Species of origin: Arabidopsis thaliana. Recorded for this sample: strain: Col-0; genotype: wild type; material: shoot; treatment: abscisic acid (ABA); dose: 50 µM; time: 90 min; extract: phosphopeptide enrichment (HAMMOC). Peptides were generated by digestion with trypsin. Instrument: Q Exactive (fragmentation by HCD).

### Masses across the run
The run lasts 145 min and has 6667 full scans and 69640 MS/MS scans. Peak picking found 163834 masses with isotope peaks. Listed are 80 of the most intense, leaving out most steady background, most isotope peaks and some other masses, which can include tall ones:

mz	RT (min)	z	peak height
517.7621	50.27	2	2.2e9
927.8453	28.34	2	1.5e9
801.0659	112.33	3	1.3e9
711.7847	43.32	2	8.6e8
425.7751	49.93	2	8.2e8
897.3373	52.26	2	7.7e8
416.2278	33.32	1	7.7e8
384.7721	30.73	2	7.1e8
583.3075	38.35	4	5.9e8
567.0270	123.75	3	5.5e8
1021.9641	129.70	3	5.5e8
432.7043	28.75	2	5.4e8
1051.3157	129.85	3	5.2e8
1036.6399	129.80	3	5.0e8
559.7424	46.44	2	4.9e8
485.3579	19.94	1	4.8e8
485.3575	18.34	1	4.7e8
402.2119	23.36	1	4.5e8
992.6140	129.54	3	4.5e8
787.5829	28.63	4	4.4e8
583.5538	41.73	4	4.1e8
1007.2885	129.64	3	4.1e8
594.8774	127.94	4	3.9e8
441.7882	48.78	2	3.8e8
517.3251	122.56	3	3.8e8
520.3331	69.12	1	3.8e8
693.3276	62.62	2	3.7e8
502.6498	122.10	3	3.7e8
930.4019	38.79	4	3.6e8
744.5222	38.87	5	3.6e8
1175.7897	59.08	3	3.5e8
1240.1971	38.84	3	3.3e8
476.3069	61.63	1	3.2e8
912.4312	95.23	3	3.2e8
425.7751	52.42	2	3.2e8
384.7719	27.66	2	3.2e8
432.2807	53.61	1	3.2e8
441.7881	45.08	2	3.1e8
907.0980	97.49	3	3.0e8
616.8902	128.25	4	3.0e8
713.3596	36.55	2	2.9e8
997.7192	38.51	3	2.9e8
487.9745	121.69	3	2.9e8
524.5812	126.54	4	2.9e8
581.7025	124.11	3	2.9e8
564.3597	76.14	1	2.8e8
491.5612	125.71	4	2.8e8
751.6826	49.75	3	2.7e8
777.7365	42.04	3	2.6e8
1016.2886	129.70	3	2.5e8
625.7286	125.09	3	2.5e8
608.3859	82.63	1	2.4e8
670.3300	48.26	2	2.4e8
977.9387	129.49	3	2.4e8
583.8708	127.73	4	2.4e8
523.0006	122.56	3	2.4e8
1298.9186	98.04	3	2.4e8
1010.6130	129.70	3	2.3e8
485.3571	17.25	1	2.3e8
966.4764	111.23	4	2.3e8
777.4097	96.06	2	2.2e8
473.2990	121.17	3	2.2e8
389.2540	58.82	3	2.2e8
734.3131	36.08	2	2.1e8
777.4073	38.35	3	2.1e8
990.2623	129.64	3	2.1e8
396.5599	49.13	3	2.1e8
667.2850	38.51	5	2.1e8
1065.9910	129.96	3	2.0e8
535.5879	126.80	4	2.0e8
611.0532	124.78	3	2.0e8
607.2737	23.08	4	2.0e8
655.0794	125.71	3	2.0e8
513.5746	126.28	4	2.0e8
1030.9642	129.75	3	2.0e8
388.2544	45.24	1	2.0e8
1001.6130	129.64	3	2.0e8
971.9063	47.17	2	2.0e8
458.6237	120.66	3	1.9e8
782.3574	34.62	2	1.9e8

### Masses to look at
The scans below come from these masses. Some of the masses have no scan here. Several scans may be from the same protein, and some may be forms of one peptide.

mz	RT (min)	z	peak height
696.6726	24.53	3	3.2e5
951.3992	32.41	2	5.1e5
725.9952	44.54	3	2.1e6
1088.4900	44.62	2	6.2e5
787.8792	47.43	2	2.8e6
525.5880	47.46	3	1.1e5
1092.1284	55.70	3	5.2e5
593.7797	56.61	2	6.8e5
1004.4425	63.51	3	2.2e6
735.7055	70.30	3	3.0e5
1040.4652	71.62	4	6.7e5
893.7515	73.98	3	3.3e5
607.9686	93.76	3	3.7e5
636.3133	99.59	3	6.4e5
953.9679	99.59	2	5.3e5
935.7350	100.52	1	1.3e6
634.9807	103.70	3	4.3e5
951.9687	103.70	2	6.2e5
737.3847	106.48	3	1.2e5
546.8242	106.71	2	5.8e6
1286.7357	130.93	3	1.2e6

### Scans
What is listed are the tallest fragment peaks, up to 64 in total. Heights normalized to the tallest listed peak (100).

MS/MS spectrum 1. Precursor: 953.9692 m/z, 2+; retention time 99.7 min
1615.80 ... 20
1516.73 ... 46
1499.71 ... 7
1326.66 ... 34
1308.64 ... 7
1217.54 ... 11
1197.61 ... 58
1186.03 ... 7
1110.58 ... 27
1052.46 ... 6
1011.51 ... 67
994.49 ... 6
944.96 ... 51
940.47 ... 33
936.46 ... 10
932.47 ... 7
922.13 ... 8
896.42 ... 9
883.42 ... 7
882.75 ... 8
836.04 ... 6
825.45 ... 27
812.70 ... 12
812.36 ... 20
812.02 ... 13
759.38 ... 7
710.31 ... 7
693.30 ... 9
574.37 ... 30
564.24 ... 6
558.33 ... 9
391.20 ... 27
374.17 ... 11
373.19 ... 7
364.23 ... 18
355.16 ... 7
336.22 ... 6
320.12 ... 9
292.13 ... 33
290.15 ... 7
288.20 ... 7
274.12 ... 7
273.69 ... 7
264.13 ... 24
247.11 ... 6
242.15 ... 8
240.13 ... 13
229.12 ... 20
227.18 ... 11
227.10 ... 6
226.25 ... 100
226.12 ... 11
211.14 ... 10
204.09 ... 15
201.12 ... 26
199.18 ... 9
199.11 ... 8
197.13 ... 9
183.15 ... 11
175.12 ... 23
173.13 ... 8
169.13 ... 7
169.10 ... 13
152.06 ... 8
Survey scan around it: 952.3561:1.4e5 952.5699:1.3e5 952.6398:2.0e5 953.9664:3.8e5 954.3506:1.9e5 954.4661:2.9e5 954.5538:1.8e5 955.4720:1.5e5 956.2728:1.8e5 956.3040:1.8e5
Peaks accounted for: 1011.51 y9+, 1197.61 y11+, 944.96 parent-H2O++, 1516.73 y13+, 1326.66 y12+, 292.13 b2+, 940.47 y8+, 391.20 b3+, 1110.58 y10+, 825.45 y7+, 264.13 a2+, 175.12 y1+, 1615.80 y14+, 227.18 LI internal, 374.17 b3-NH3+, 896.42 b7+, 320.12 W(+3.99)E internal, 199.18 LI-CO internal, 693.30 b5-NH3+, 373.19 b3-H2O+, 1308.64 y12-H2O+, 1499.71 y13-NH3+, 274.12 b2-H2O+, 288.20 y2+, 290.15 VW(+3.99) internal, 710.31 b5+, 564.24 b4-NH3+, 994.49 y9-NH3+
Top candidate: QYVW(+3.99)ESVADSSSYLIR
Match confidence: 90%
Other candidates: none close
Protein: Heat shock protein 90-5, chloroplastic (HSP90-5, Q9SIF2)

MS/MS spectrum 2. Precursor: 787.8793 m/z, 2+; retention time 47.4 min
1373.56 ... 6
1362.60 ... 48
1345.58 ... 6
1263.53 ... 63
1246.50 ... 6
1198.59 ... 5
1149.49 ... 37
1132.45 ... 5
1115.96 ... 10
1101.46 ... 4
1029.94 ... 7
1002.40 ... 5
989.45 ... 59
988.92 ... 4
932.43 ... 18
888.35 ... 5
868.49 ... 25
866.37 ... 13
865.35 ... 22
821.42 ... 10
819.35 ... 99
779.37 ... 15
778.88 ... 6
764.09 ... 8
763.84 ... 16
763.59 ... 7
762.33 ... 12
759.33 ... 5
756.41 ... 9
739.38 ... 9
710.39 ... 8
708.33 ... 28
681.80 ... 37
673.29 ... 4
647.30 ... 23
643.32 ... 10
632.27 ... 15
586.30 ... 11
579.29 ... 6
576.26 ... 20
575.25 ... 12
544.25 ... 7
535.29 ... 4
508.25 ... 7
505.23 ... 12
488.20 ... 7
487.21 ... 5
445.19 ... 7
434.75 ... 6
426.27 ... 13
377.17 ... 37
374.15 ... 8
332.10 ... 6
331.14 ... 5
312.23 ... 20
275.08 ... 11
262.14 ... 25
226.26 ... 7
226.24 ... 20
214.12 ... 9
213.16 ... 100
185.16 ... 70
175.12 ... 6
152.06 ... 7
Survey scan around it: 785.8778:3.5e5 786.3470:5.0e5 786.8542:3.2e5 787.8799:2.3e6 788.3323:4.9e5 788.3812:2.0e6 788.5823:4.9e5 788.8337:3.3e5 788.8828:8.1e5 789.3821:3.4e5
Peaks accounted for: 213.16 b2+, 819.35 y8+, 185.16 a2+, 1263.53 y12+, 989.45 y10+, 1362.60 y13+, 377.17 y3+, 1149.49 y11+, 681.80 y13++, 262.14 y2+, 647.30 y6+, 312.23 b3+, 576.26 y5+, 932.43 y9+, 632.27 y12++, 426.27 b4+, 505.23 y4+, 575.25 y11++, 762.33 y7+, 586.30 b5+, 275.08 NC(+57.02) internal, 643.32 b6+, 756.41 b7+, 214.12 VN internal, 739.38 b7-NH3+, 374.15 VNC(+57.02) internal, 488.20 y4-NH3+, 445.19 NC(+57.02)GI internal, 1345.58 y13-NH3+, 332.10 NC(+57.02)G internal, 1246.50 y12-NH3+, 1198.59 b12+, 331.14 C(+57.02)GI internal, 1132.45 y11-NH3+, 487.21 y4-H2O+, 673.29 y13-NH3++
Top candidate: IVVNC(+57.02)GIGDAAQN(+0.98)DK
Match confidence: 99%
Other candidates: none close
Protein: Large ribosomal subunit protein uL5c (RPL5, O04603)

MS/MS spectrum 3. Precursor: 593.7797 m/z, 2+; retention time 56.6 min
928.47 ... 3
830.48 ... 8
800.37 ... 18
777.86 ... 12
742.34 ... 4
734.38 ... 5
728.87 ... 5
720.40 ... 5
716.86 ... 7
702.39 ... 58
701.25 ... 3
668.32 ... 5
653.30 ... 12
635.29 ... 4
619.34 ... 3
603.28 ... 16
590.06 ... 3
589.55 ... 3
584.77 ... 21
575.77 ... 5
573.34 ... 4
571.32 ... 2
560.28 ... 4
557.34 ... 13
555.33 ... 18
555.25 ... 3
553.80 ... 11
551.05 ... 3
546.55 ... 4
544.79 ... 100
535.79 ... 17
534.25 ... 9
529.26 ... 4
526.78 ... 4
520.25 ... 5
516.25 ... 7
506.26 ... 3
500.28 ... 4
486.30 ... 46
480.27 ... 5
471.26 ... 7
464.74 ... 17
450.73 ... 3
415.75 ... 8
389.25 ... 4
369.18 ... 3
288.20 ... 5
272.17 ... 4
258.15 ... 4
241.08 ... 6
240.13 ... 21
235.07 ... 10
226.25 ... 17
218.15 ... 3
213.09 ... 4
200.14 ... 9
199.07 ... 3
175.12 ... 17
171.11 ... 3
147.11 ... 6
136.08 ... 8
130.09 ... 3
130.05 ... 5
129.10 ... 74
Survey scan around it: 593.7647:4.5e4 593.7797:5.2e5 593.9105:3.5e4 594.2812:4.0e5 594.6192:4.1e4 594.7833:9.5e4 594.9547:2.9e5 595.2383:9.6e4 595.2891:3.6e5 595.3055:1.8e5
Peaks accounted for: 544.79 parent-H3PO4++, 702.39 y6-H3PO4+, 486.30 y4+, 240.13 EK-H2O internal, 584.77 parent-H2O++, 800.37 y6+, 555.33 y5-H3PO4+, 464.74 y7++, 175.12 y1+, 603.28 b5-H3PO4+, 653.30 y5+, 534.25 b4+, 415.75 y7-H3PO4++, 830.48 y7-H3PO4+, 516.25 b4-H2O+, 241.08 b2-H2O+, 130.05 b1+, 480.27 y8-H3PO4++, 288.20 y2+, 520.25 y8-H2O++, 529.26 y8++, 258.15 EK internal, 635.29 y5-H2O+, 389.25 y3+, 928.47 y7+, 369.18 b3-H2O+, 506.26 a4+, 701.25 b5+
Top candidate: (+42.01)-SEKFS(+79.97)PTLR
Match confidence: 99%
Other candidates: none close
Protein: Protein NAR1 (NAR1, Q94CL6)

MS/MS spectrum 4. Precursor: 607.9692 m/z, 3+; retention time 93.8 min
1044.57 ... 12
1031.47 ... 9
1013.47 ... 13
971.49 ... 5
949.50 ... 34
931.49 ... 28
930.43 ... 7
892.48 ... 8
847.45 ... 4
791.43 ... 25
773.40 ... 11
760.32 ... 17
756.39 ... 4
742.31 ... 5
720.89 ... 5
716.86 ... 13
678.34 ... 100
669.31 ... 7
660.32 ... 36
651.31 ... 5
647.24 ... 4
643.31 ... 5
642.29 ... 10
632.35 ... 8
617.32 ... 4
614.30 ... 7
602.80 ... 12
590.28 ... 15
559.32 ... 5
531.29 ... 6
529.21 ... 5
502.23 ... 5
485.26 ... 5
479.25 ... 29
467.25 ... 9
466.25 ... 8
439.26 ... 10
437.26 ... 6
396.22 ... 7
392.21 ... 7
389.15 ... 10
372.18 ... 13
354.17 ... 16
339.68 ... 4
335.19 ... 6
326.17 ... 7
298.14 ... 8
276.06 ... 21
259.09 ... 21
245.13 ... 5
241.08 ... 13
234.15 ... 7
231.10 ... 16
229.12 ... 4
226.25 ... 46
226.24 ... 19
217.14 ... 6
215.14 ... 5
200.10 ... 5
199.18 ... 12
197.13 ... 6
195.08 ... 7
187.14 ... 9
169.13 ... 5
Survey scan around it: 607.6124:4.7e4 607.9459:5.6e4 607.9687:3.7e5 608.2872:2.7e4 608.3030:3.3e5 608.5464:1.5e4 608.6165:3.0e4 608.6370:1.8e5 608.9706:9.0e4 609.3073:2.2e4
Peaks accounted for: 678.34 y7+, 660.32 y13-H2O++, 949.50 y10+, 479.25 y5+, 931.49 y10-H2O+, 791.43 y8+, 276.06 DC(+57.02) internal, 259.09 b2+, 760.32 b6+, 231.10 a2+, 354.17 b3-H2O+, 590.28 y6-NH3+, 241.08 b2-H2O+, 1013.47 b9-H2O+, 716.86 y14-H2O++, 372.18 b3+, 1044.57 y11-H2O+, 602.80 y12-H2O++, 389.15 IDC(+57.02) internal, 467.25 b4-H2O+, 1031.47 b9+, 187.14 TI-CO internal, 466.25 y10-H2O++, 892.48 y9+, 930.43 b8+, 396.22 y8++, 234.15 y2+, 392.21 y4+, 335.19 y3+, 197.13 TI-H2O internal, 215.14 TI internal, 485.26 b4+, 200.10 AQ internal, 742.31 b6-H2O+, 502.23 LIDC(+57.02) internal, 339.68 y7++, 229.12 ID internal
Top candidate: EELIDC(+57.02)LGTIAQSGTSK
Match confidence: 99%
Other candidates: none close
Protein: Heat shock protein 90-5, chloroplastic (HSP90-5, Q9SIF2)

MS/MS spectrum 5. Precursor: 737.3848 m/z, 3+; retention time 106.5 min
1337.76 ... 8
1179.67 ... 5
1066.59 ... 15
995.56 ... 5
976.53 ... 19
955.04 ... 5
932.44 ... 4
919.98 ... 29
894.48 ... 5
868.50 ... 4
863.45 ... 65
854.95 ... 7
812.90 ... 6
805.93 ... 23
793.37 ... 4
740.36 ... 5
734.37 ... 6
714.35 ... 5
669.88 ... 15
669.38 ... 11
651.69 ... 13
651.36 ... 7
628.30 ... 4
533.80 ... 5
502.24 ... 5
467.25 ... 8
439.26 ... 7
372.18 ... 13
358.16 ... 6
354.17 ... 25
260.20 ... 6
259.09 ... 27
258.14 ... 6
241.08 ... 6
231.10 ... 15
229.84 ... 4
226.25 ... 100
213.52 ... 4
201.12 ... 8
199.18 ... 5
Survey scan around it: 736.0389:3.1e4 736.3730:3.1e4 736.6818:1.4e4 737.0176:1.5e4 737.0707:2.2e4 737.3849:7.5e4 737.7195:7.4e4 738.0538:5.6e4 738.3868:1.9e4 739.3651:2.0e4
Against scan 4, this peptide measures about 388.25 Da heavier. Recurring here: that scan's b2+ and b3+. Shifted by that mass, divided by the ion's charge: that scan's y7+ to 1066.59 (y10+ here), y7++ to 533.80 (y10++ here), y8+ to 1179.67 (y11+ here), y10+ to 1337.76 (y13+ here).
Peaks accounted for: 863.45 y16++, 919.98 y17++, 259.09 b2+, 354.17 b3-H2O+, 805.93 y15++, 976.53 y18++, 231.10 a2+, 669.88 y13++ M+1, 1066.59 y10+, 372.18 b3+, 651.69 y18+++ M+1, 669.38 y13++, 1337.76 y13+, 467.25 b4-H2O+, 854.95 y16-NH3++, 651.36 y18+++, 260.20 y2+, 241.08 b2-H2O+, 1179.67 y11+, 533.80 y10++, 995.56 y9+, 502.24 LIDC(+57.02) internal
Top candidate: EELIDC(+57.02)LGTIAQSGTSKFLK
Match confidence: 90%
Other candidates: none close
Protein: Heat shock protein 90-5, chloroplastic (HSP90-5, Q9SIF2)

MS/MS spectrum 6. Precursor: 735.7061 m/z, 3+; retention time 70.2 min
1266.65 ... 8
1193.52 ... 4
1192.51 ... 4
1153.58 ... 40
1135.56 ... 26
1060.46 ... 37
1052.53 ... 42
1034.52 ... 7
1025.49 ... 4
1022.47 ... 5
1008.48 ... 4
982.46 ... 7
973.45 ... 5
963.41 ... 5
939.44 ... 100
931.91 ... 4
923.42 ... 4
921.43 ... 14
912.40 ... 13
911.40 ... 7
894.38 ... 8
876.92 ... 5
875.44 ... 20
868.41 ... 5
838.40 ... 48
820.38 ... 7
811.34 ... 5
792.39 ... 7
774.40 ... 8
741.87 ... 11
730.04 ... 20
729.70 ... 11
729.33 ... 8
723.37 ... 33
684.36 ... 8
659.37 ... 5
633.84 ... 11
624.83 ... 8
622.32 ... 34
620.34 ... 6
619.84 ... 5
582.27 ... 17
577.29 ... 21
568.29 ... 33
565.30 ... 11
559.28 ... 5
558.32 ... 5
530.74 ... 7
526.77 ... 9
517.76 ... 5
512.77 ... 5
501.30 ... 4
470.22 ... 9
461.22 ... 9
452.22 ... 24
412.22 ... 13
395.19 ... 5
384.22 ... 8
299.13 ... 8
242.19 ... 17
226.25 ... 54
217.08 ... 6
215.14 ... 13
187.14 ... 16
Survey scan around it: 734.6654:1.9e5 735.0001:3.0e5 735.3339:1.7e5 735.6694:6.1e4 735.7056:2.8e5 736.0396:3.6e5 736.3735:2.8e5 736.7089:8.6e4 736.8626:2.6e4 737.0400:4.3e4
Peaks accounted for: 939.44 b9+, 838.40 b8+, 1052.53 b10+, 1153.58 b11+, 622.32 y6+, 723.37 y7+, 568.29 b11-H2O++, 1135.56 b11-H2O+, 452.22 y4+, 577.29 b11++, 875.44 y9-CH4SO+, 730.04 parent-NH3+++, 242.19 b2+, 187.14 TI-CO internal, 921.43 b9-H2O+, 215.14 TI internal, 565.30 y5+, 741.87 b14++, 729.70 parent-H2O+++, 633.84 b12++, 526.77 b10++, 470.22 b9++, 461.22 b9-H2O++, 774.40 y8-CH4SO+, 624.83 b12-H2O++, 684.36 b13++, 1266.65 b12+, 982.46 y19++, 792.39 b15++, 820.38 b8-H2O+, 1034.52 b10-H2O+, 217.08 TD internal, 973.45 y19-H2O++, 558.32 y6-CH4SO+, 517.76 b10-H2O++, 395.19 y3+, 501.30 y5-CH4SO+
Top candidate: IKPDPDN(+0.98)GTITITDTGIGM(+15.99)TK
Match confidence: 70%
Other candidates: none of these, 30%
Protein: Heat shock protein 90-5, chloroplastic (HSP90-5, Q9SIF2), if the peptide is right

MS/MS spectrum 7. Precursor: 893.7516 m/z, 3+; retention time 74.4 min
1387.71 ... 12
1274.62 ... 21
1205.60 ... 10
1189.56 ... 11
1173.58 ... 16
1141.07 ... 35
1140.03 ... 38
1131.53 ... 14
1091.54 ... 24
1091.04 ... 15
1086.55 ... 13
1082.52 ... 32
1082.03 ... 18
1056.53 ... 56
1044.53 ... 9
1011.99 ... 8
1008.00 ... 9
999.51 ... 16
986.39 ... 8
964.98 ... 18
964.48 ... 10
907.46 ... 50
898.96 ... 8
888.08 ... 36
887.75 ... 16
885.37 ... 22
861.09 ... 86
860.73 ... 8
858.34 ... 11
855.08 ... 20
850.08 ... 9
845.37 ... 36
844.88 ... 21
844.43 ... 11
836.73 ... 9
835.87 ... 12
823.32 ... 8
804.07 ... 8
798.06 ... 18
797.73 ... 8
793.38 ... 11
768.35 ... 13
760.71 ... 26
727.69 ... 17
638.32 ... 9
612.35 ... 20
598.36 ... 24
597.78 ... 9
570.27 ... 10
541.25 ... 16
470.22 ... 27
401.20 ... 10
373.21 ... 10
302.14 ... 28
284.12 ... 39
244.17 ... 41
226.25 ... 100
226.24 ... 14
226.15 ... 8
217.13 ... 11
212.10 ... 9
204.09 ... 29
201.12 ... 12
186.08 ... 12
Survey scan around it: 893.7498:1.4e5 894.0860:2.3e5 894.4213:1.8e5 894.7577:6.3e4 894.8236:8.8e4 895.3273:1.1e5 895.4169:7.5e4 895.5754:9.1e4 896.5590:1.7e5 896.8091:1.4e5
Peaks accounted for: 861.09 parent-H3PO4+++, 1056.53 y20++, 907.46 y17++, 244.17 y2+, 284.12 b3-H2O+, 1140.03 y21++, 888.08 parent-NH3+++, 302.14 b3+, 470.22 b5-H3PO4+, 1091.54 y21-H3PO4++ M+1, 598.36 y5+, 1274.62 y12+, 964.98 y18++ M+1, 887.75 parent-H2O+++, 999.51 y9+, 1173.58 y11+, 1091.04 y21-H3PO4++, 768.35 b8-H3PO4+, 1086.55 y10+, 1387.71 y13+, 793.38 y22+++, 1189.56 y22++, 401.20 b4+, 964.48 y18++, 373.21 y3+, 212.10 NP internal, 1008.00 y19++, 898.96 y17-NH3++, 226.15 y2-H2O+
Top candidate: ATEVS(+79.97)PSNPTDILTSSSAENPKEPK
Match confidence: 99%
Other candidates: none close
Protein: Splicing factor YJU2 (CWC16B, A8MR03)

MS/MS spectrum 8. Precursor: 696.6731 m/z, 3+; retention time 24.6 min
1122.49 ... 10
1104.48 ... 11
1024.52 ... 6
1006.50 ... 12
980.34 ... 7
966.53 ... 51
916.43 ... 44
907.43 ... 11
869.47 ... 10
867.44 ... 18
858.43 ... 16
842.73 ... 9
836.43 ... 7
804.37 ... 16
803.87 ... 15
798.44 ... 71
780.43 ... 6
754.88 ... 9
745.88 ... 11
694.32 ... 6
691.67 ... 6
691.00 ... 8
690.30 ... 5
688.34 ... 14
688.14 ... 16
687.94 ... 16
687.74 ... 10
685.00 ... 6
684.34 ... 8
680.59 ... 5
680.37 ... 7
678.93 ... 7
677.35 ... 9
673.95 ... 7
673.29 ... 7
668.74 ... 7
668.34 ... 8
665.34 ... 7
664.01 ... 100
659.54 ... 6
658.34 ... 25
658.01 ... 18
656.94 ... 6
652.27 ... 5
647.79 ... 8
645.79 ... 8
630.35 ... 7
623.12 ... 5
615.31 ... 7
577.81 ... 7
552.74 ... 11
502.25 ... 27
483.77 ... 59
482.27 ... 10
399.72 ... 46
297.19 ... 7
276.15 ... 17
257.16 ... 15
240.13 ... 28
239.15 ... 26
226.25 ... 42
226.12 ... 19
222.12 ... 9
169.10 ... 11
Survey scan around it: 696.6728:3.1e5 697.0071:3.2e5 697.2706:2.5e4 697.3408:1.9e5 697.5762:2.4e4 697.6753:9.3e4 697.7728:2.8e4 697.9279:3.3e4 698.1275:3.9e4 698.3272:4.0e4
Peaks accounted for: 664.01 parent-H3PO4+++, 798.44 y7+, 483.77 y9++, 966.53 y9+, 399.72 y7++, 916.43 y17++, 240.13 b2-NH3+, 502.25 y4+, 239.15 b2-H2O+, 226.12 QP internal, 867.44 y17-H3PO4++, 276.15 y2+, 804.37 y15++ M+1, 257.16 b2+, 803.87 y15++, 552.74 b10-H2O++, 169.10 b3-NH3++, 1104.48 b10-H2O+, 482.27 b4+, 1122.49 b10+, 869.47 y8+, 754.88 y15-H3PO4++, 645.79 b12++, 691.00 parent-NH3+++, 680.37 b6+, 836.43 b8-H3PO4+, 577.81 y11++, 630.35 y5+, 297.19 PAK internal, 694.32 b13++, 780.43 y7-H2O+
Top candidate: KQPQPTS(+79.97)SSTPAPAKPEEK
Match confidence: 55%
Other candidates: KQPQPTSS(+79.97)STPAPAKPEEK, 35%
Protein: Splicing factor YJU2 (CWC16B, A8MR03)

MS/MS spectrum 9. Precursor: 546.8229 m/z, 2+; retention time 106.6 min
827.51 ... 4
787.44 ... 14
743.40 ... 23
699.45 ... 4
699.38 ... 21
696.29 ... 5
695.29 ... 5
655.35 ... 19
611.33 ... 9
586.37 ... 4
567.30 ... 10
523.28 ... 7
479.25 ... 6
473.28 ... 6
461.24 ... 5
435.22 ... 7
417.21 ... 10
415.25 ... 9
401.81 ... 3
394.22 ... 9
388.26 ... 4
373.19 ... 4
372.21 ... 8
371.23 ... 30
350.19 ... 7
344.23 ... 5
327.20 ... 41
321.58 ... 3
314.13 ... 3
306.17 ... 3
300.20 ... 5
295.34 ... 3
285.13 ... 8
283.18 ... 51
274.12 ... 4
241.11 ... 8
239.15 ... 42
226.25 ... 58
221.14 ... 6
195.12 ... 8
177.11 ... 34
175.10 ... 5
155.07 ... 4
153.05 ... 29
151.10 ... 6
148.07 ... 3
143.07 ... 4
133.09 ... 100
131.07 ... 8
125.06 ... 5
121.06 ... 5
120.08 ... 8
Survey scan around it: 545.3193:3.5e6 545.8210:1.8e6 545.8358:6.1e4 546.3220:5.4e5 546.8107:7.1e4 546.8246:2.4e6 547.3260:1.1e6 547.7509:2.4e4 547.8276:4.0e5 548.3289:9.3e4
Peaks accounted for: none made
Top candidate: not identified

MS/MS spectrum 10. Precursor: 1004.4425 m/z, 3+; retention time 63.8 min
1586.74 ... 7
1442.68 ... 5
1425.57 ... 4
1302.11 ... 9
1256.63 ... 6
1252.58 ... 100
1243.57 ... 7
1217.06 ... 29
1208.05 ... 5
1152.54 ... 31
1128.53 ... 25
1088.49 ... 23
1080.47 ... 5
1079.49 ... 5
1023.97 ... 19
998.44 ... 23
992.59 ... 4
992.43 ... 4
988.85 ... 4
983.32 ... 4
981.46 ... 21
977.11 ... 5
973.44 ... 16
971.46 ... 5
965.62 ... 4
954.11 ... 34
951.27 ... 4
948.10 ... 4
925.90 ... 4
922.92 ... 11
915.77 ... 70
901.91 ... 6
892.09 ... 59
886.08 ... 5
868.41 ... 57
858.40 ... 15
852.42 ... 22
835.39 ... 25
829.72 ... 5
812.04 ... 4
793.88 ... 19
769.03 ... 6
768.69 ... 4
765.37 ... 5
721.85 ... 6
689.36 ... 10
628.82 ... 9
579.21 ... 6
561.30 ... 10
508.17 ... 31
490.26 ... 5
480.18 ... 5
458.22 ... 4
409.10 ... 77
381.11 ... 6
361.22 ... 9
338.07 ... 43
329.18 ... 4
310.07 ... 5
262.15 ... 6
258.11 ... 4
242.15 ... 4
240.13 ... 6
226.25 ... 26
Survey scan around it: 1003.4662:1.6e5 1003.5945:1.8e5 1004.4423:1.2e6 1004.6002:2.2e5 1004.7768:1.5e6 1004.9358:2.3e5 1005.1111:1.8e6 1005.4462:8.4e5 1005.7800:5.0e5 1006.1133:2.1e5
Peaks accounted for: 1252.58 y22++, 409.10 b4+, 915.77 y25+++, 892.09 y24+++, 338.07 b3+, 954.11 y26+++, 508.17 b5+, 1152.54 y20++, 1217.06 y21++, 835.39 y7-NH3+, 1128.53 y9+, 1088.49 y19++, 998.44 parent-H2O+++, 852.42 y7+, 981.46 y8+, 793.88 y14++, 1023.97 y18++, 973.44 y17++, 858.40 y15++, 922.92 y16++, 561.30 y5+, 689.36 y6+, 1302.11 y23++, 628.82 y10++, 361.22 y3+, 1243.57 y22-H2O++, 1586.74 y14+, 721.85 y12++, 579.21 b6+, 1256.63 y10+, 262.15 y2+, 381.11 a4+, 490.26 y4+, 310.07 a3+, 1079.49 y19-H2O++, 765.37 y13++, 1442.68 y12+, 480.18 a5+, 1208.05 y21-H2O++, 458.22 AEKE internal, 242.15 AAV internal, 258.11 DAA internal, 1425.57 b13+, 329.18 AEK internal
Top candidate: C(+47.98)DAAVAEKETTEEGSGEKFEYQAEVSR
Match confidence: 85%
Other candidates: none of these, 15%
Protein: Heat shock protein 90-5, chloroplastic (HSP90-5, Q9SIF2)

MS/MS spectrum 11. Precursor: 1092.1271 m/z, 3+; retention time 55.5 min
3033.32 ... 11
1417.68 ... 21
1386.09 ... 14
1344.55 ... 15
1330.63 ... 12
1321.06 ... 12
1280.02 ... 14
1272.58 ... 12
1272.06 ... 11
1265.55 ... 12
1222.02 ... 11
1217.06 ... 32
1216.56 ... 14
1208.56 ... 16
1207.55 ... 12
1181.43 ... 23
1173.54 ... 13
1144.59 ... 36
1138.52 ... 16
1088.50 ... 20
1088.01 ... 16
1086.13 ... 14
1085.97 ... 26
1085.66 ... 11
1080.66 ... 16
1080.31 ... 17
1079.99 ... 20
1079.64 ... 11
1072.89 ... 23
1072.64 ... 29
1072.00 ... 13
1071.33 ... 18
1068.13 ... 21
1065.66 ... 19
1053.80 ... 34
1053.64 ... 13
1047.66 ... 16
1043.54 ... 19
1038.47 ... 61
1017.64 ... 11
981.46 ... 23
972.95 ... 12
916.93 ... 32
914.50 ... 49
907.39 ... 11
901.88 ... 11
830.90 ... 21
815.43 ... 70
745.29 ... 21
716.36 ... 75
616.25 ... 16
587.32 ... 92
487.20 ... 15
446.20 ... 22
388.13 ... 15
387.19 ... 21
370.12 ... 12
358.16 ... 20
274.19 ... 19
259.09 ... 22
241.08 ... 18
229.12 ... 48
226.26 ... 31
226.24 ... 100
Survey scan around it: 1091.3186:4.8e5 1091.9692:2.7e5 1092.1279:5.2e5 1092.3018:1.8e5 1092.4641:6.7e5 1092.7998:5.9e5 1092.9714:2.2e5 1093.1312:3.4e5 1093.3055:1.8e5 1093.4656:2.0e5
Peaks accounted for: 587.32 y5+, 716.36 y6+, 815.43 y7+, 1038.47 y19++, 914.50 y8+, 229.12 b2+, 1144.59 y10+, 1217.06 y23-H3PO4++ M+1, 916.93 y17++, 1181.43 b10-H2O+, 981.46 y18++, 259.09 EE internal, 830.90 y15++, 1417.68 y13+, 745.29 b6+, 358.16 b3+, 1043.54 y9+, 274.19 y2+, 241.08 EE-H2O internal, 616.25 b5+, 1138.52 y21++, 1088.01 y20++, 487.20 b4+, 388.13 EEE internal, 1344.55 b24++, 1086.13 parent-H2O+++, 1386.09 y25-NH3++, 1216.56 y23-H3PO4++, 1280.02 b23++, 1265.55 y23++, 370.12 EEE-H2O internal, 1321.06 y24-H2O++, 1222.02 y22++
Top candidate: VEEEEESS(+79.97)TVNEGDDKSGETEVVEPSEVR
Match confidence: 85%
Other candidates: VEEEEES(+79.97)STVNEGDDKSGETEVVEPSEVR, 10%
Protein: Heat shock protein 90-5, chloroplastic (HSP90-5, Q9SIF2)

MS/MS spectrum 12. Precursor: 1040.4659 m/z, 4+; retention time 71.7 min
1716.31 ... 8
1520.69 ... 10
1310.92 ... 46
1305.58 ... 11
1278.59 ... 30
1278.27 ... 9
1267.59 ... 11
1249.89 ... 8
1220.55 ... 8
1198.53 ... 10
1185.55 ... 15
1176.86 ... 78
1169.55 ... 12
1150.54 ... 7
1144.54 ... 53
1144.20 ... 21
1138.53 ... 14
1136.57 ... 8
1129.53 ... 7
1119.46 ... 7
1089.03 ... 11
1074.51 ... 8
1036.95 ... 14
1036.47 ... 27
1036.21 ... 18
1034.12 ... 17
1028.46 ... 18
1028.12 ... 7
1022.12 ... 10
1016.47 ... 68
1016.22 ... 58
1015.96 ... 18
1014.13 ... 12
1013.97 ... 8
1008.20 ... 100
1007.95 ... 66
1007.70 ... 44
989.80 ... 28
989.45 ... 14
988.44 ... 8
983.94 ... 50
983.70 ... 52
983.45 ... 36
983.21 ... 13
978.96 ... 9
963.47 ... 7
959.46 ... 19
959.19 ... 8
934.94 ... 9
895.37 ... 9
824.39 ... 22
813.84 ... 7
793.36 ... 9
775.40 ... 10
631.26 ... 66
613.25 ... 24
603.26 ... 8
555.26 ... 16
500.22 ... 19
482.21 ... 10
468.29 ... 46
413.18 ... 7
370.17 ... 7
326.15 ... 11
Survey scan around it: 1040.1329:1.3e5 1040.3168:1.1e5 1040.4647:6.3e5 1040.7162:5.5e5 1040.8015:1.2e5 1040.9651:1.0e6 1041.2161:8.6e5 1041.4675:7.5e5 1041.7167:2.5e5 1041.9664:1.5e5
Peaks accounted for: 1008.20 y40++++ M+2, 1176.86 y35+++, 1016.47 parent-H3PO4++++ M+2, 1007.95 y40++++ M+1, 631.26 b6+, 1016.22 parent-H3PO4++++ M+1, 1310.92 y39+++, 468.29 y4+, 1007.70 y40++++, 1036.47 parent-NH3++++ M+1, 613.25 b6-H2O+, 824.39 y15++, 500.22 b5+, 1015.96 parent-H3PO4++++, 1036.21 parent-NH3++++, 1185.55 y23++, 1014.13 y29+++, 326.15 b3+, 482.21 b5-H2O+, 775.40 y15-H3PO4++, 1520.69 y29++, 793.36 y7+, 895.37 b18++, 1136.57 y23-H3PO4++, 603.26 a6+, 1220.55 y36+++, 1074.51 y10-NH3+, 413.18 b4+, 813.84 b17++, 1119.46 b12+, 963.47 y9+
Top candidate: MPPSSMPGGGGYPESGHYGLSSSAGYPGQHHQAVGT(+79.97)SPVPR
Match confidence: 90%
Other candidates: none close

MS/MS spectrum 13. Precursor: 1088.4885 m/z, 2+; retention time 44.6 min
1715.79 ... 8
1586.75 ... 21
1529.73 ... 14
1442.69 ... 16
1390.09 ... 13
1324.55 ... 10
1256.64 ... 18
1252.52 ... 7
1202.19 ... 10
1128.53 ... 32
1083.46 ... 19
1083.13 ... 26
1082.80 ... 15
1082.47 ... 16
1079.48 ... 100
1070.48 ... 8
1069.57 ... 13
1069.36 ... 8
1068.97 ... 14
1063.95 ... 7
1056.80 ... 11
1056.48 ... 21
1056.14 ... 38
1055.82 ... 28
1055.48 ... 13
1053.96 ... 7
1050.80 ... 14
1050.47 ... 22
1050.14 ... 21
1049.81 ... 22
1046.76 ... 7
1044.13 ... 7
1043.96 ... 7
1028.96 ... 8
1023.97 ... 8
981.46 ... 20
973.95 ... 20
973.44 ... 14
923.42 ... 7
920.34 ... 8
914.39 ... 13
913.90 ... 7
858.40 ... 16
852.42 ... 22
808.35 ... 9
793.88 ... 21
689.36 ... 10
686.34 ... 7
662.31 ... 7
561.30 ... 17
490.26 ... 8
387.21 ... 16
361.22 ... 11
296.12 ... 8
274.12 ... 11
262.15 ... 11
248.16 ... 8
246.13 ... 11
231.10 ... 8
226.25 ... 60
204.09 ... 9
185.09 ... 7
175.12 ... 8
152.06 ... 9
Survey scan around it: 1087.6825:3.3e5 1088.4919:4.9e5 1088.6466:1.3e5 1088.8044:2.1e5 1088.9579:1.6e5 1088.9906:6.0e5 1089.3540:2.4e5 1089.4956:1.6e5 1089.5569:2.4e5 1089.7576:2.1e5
Compared with scan 10, this peptide measures about 835.34 Da lighter. Recurring here: that scan's y9+, y10+, y12+, y14+, y14++, y15++, y17++ and y18++.
Peaks accounted for: 1079.48 parent-H2O++, 1128.53 y9+, 852.42 y7+, 1586.75 y14+, 793.88 y14++, 981.46 y8+, 973.95 y17++ M+1, 1256.64 y10+, 561.30 y5+, 858.40 y15++, 1442.69 y12+, 973.44 y17++, 1529.73 y13+, 262.15 y2+, 361.22 y3+, 1324.55 b12+, 689.36 y6+, 1023.97 y18++, 920.34 b9+, 1715.79 y15+, 231.10 b2+, 175.12 y1+, 490.26 y4+
Top candidate: ETTEEGSGEKFEYQAEVSR
Match confidence: 99%
Other candidates: none close
Protein: Heat shock protein 90-5, chloroplastic (HSP90-5, Q9SIF2)

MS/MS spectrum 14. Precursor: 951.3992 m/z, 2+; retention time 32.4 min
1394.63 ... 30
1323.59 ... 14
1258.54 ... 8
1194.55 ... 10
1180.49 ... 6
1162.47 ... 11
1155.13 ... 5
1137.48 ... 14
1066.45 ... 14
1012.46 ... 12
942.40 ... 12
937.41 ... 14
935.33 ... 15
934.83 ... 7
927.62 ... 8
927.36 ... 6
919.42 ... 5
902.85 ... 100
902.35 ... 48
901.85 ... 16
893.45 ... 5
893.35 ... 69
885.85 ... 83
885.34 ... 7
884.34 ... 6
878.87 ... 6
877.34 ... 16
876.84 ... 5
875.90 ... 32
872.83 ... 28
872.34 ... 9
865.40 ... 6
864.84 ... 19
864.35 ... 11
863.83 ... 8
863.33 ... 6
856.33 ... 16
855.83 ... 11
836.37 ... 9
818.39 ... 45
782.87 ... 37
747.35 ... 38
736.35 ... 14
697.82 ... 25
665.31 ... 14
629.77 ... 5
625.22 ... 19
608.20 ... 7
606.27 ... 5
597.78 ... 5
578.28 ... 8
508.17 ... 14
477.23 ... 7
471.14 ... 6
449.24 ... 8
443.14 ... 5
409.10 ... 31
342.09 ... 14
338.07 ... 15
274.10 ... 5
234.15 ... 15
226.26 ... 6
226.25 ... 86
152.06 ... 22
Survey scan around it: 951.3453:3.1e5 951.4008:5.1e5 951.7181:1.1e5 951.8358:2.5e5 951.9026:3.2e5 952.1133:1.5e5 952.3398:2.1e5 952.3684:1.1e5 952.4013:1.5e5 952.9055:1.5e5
Compared with scan 10, the neutral mass is about 1109.52 Da lighter. Recurring here: scan 10's b3+, b4+ and b5+. Shifted by that mass, divided by the ion's charge: scan 10's y14+ to 477.23 (y5+ here), y20++ to 597.78 (y11++ here), y22++ to 697.82 (y13++ here), y23++ to 747.35 (y14++ here).
Peaks accounted for: 818.39 y16++, 747.35 y14++, 782.87 y15++, 875.90 y17++, 409.10 b4+, 1394.63 y13+, 697.82 y13++, 338.07 b3+, 508.17 b5+, 937.41 y9+, 1323.59 y12+, 1066.45 b10+, 942.40 parent-H2O++, 1194.55 y11+, 836.37 y8+, 477.23 y5+, 606.27 y6+, 274.10 EGS internal, 597.78 y11++
Top candidate: C(+47.98)DAAVAEKETTEEGSGEK
Match confidence: 90%
Other candidates: none close
Protein: Heat shock protein 90-5, chloroplastic (HSP90-5, Q9SIF2)

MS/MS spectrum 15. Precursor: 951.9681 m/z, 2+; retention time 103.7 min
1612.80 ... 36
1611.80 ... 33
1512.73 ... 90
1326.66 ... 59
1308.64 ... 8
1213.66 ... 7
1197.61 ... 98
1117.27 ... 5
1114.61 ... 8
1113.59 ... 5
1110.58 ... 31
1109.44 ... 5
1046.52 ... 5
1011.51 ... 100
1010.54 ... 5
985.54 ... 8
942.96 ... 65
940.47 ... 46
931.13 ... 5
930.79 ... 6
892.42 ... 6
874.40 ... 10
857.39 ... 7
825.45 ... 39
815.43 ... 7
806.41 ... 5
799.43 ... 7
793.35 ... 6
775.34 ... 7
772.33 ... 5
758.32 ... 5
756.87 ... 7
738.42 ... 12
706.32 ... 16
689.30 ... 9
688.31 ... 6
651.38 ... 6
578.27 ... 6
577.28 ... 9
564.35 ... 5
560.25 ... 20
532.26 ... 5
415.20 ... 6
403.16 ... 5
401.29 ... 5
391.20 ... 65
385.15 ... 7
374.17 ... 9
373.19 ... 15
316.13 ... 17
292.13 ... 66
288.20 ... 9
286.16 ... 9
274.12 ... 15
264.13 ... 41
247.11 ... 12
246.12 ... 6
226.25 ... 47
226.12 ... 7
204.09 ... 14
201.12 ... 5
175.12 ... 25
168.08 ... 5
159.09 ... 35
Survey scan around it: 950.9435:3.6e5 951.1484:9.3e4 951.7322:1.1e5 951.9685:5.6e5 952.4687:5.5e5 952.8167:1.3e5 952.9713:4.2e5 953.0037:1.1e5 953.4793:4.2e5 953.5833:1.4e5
Relative to scan 1, this peptide measures about 4.00 Da lighter. Shared peaks include scan 1's y1+, y2+, y7+, y8+, y9+, y10+, y11+ and y12+. Shifted by that mass: that scan's b5+ to 706.32, b7+ to 892.42, y13+ to 1512.73, y14+ to 1611.80.
Peaks accounted for: 1011.51 y9+, 1197.61 y11+, 1512.73 y13+, 292.13 b2+, 942.96 parent-H2O++, 391.20 b3+, 1326.66 y12+, 940.47 y8+, 264.13 a2+, 825.45 y7+, 1612.80 y14+ M+1, 159.09 immonium W, 1611.80 y14+, 1110.58 y10+, 175.12 y1+, 560.25 b4-NH3+, 316.13 WE internal, 706.32 b5+, 274.12 b2-H2O+, 373.19 b3-H2O+, 738.42 y6+, 874.40 b7-H2O+, 374.17 b3-NH3+, 288.20 y2+, 689.30 b5-NH3+, 286.16 VW internal, 577.28 b4+, 1308.64 y12-H2O+, 385.15 WES-H2O internal, 775.34 b6-H2O+, 756.87 y13++, 892.42 b7+, 793.35 b6+, 415.20 VWE internal, 651.38 y5+, 688.31 b5-H2O+, 564.35 y4+, 403.16 WES internal, 806.41 y14++, 401.29 y3+
Top candidate: QYVWESVADSSSYLIR
Match confidence: 99%
Other candidates: none close
Protein: Heat shock protein 90-5, chloroplastic (HSP90-5, Q9SIF2)

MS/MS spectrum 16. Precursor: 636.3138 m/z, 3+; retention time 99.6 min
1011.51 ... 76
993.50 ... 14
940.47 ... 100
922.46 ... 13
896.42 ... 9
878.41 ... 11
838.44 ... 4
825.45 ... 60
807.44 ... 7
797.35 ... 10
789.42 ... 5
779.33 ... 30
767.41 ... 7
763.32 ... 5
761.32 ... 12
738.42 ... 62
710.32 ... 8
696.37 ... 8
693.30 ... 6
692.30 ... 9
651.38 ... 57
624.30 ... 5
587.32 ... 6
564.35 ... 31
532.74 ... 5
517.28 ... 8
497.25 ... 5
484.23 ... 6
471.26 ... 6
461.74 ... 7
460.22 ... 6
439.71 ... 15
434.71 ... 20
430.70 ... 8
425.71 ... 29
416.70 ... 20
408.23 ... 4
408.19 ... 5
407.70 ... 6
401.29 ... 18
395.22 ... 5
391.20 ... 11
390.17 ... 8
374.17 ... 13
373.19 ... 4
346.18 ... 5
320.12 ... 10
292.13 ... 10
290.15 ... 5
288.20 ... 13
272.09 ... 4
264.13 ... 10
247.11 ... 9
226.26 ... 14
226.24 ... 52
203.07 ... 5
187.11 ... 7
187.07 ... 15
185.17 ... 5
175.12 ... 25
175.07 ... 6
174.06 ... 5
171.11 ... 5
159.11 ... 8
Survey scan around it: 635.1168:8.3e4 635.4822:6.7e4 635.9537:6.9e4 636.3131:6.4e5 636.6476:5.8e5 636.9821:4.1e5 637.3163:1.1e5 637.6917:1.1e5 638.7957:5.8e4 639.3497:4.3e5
The same neutral mass as scan 1, in a different charge state and at about the same time. Recurring here: scan 1's b3+, b5+, b7+, y1+, y2+, y7+, y8+ and y9+.
Peaks accounted for: 940.47 y8+, 1011.51 y9+, 738.42 y6+, 825.45 y7+, 651.38 y5+, 564.35 y4+, 779.33 b6-H2O+, 175.12 y1+, 401.29 y3+, 187.07 AD internal, 993.50 y9-H2O+, 374.17 b3-NH3+, 922.46 y8-H2O+, 288.20 y2+, 391.20 b3+, 878.41 b7-H2O+, 292.13 b2+, 797.35 b6+, 264.13 a2+, 320.12 W(+3.99)E internal, 896.42 b7+, 692.30 b5-H2O+, 159.11 SV-CO internal, 710.32 b5+, 187.11 SV internal, 461.74 y8-H2O++, 807.44 y7-H2O+, 693.30 b5-NH3+, 175.07 SS internal, 203.07 DS internal, 290.15 VW(+3.99) internal, 171.11 VA internal, 497.25 y9-H2O++, 373.19 b3-H2O+
Top candidate: QYVW(+3.99)ESVADSSSYLIR
Match confidence: 90%
Other candidates: none close
Protein: Heat shock protein 90-5, chloroplastic (HSP90-5, Q9SIF2)

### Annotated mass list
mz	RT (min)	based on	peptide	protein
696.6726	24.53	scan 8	KQPQPTS(+79.97)SSTPAPAKPEEK (site uncertain)	CWC16B
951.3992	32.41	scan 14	C(+47.98)DAAVAEKETTEEGSGEK	HSP90-5
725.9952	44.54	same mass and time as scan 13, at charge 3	ETTEEGSGEKFEYQAEVSR	HSP90-5
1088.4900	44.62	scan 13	ETTEEGSGEKFEYQAEVSR	HSP90-5
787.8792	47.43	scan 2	IVVNC(+57.02)GIGDAAQN(+0.98)DK	RPL5
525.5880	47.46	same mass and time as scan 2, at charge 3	IVVNC(+57.02)GIGDAAQN(+0.98)DK	RPL5
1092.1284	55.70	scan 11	VEEEEESS(+79.97)TVNEGDDKSGETEVVEPSEVR (site uncertain)	HSP90-5
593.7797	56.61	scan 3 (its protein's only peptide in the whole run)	(+42.01)-SEKFS(+79.97)PTLR	NAR1 (rests on one peptide)
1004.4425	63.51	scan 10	C(+47.98)DAAVAEKETTEEGSGEKFEYQAEVSR	HSP90-5
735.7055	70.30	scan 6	IKPDPDN(+0.98)GTITITDTGIGM(+15.99)TK (uncertain)	HSP90-5, if the peptide is right
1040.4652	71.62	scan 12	MPPSSMPGGGGYPESGHYGLSSSAGYPGQHHQAVGT(+79.97)SPVPR	-
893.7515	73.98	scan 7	ATEVS(+79.97)PSNPTDILTSSSAENPKEPK	CWC16B
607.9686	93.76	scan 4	EELIDC(+57.02)LGTIAQSGTSK	HSP90-5
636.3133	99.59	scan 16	QYVW(+3.99)ESVADSSSYLIR	HSP90-5
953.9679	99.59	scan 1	QYVW(+3.99)ESVADSSSYLIR	HSP90-5
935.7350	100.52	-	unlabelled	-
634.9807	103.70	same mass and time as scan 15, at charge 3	QYVWESVADSSSYLIR	HSP90-5
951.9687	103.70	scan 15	QYVWESVADSSSYLIR	HSP90-5
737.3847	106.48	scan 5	EELIDC(+57.02)LGTIAQSGTSKFLK	HSP90-5
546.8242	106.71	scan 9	unlabelled	-
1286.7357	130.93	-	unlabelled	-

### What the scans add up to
- Scans 1, 4, 5, 10, 11, 13, 14, 15 and 16: 7 peptides of Heat shock protein 90-5, chloroplastic (HSP90-5, Q9SIF2). These scans cover residues 61-87, 160-179, 223-238 and 744-772 of its 780 residues. Scan 6 may belong here too.
- Scans 7 and 8: 2 peptides of Splicing factor YJU2 (CWC16B, A8MR03). These scans cover residues 253-277 and 296-314 of its 338 residues.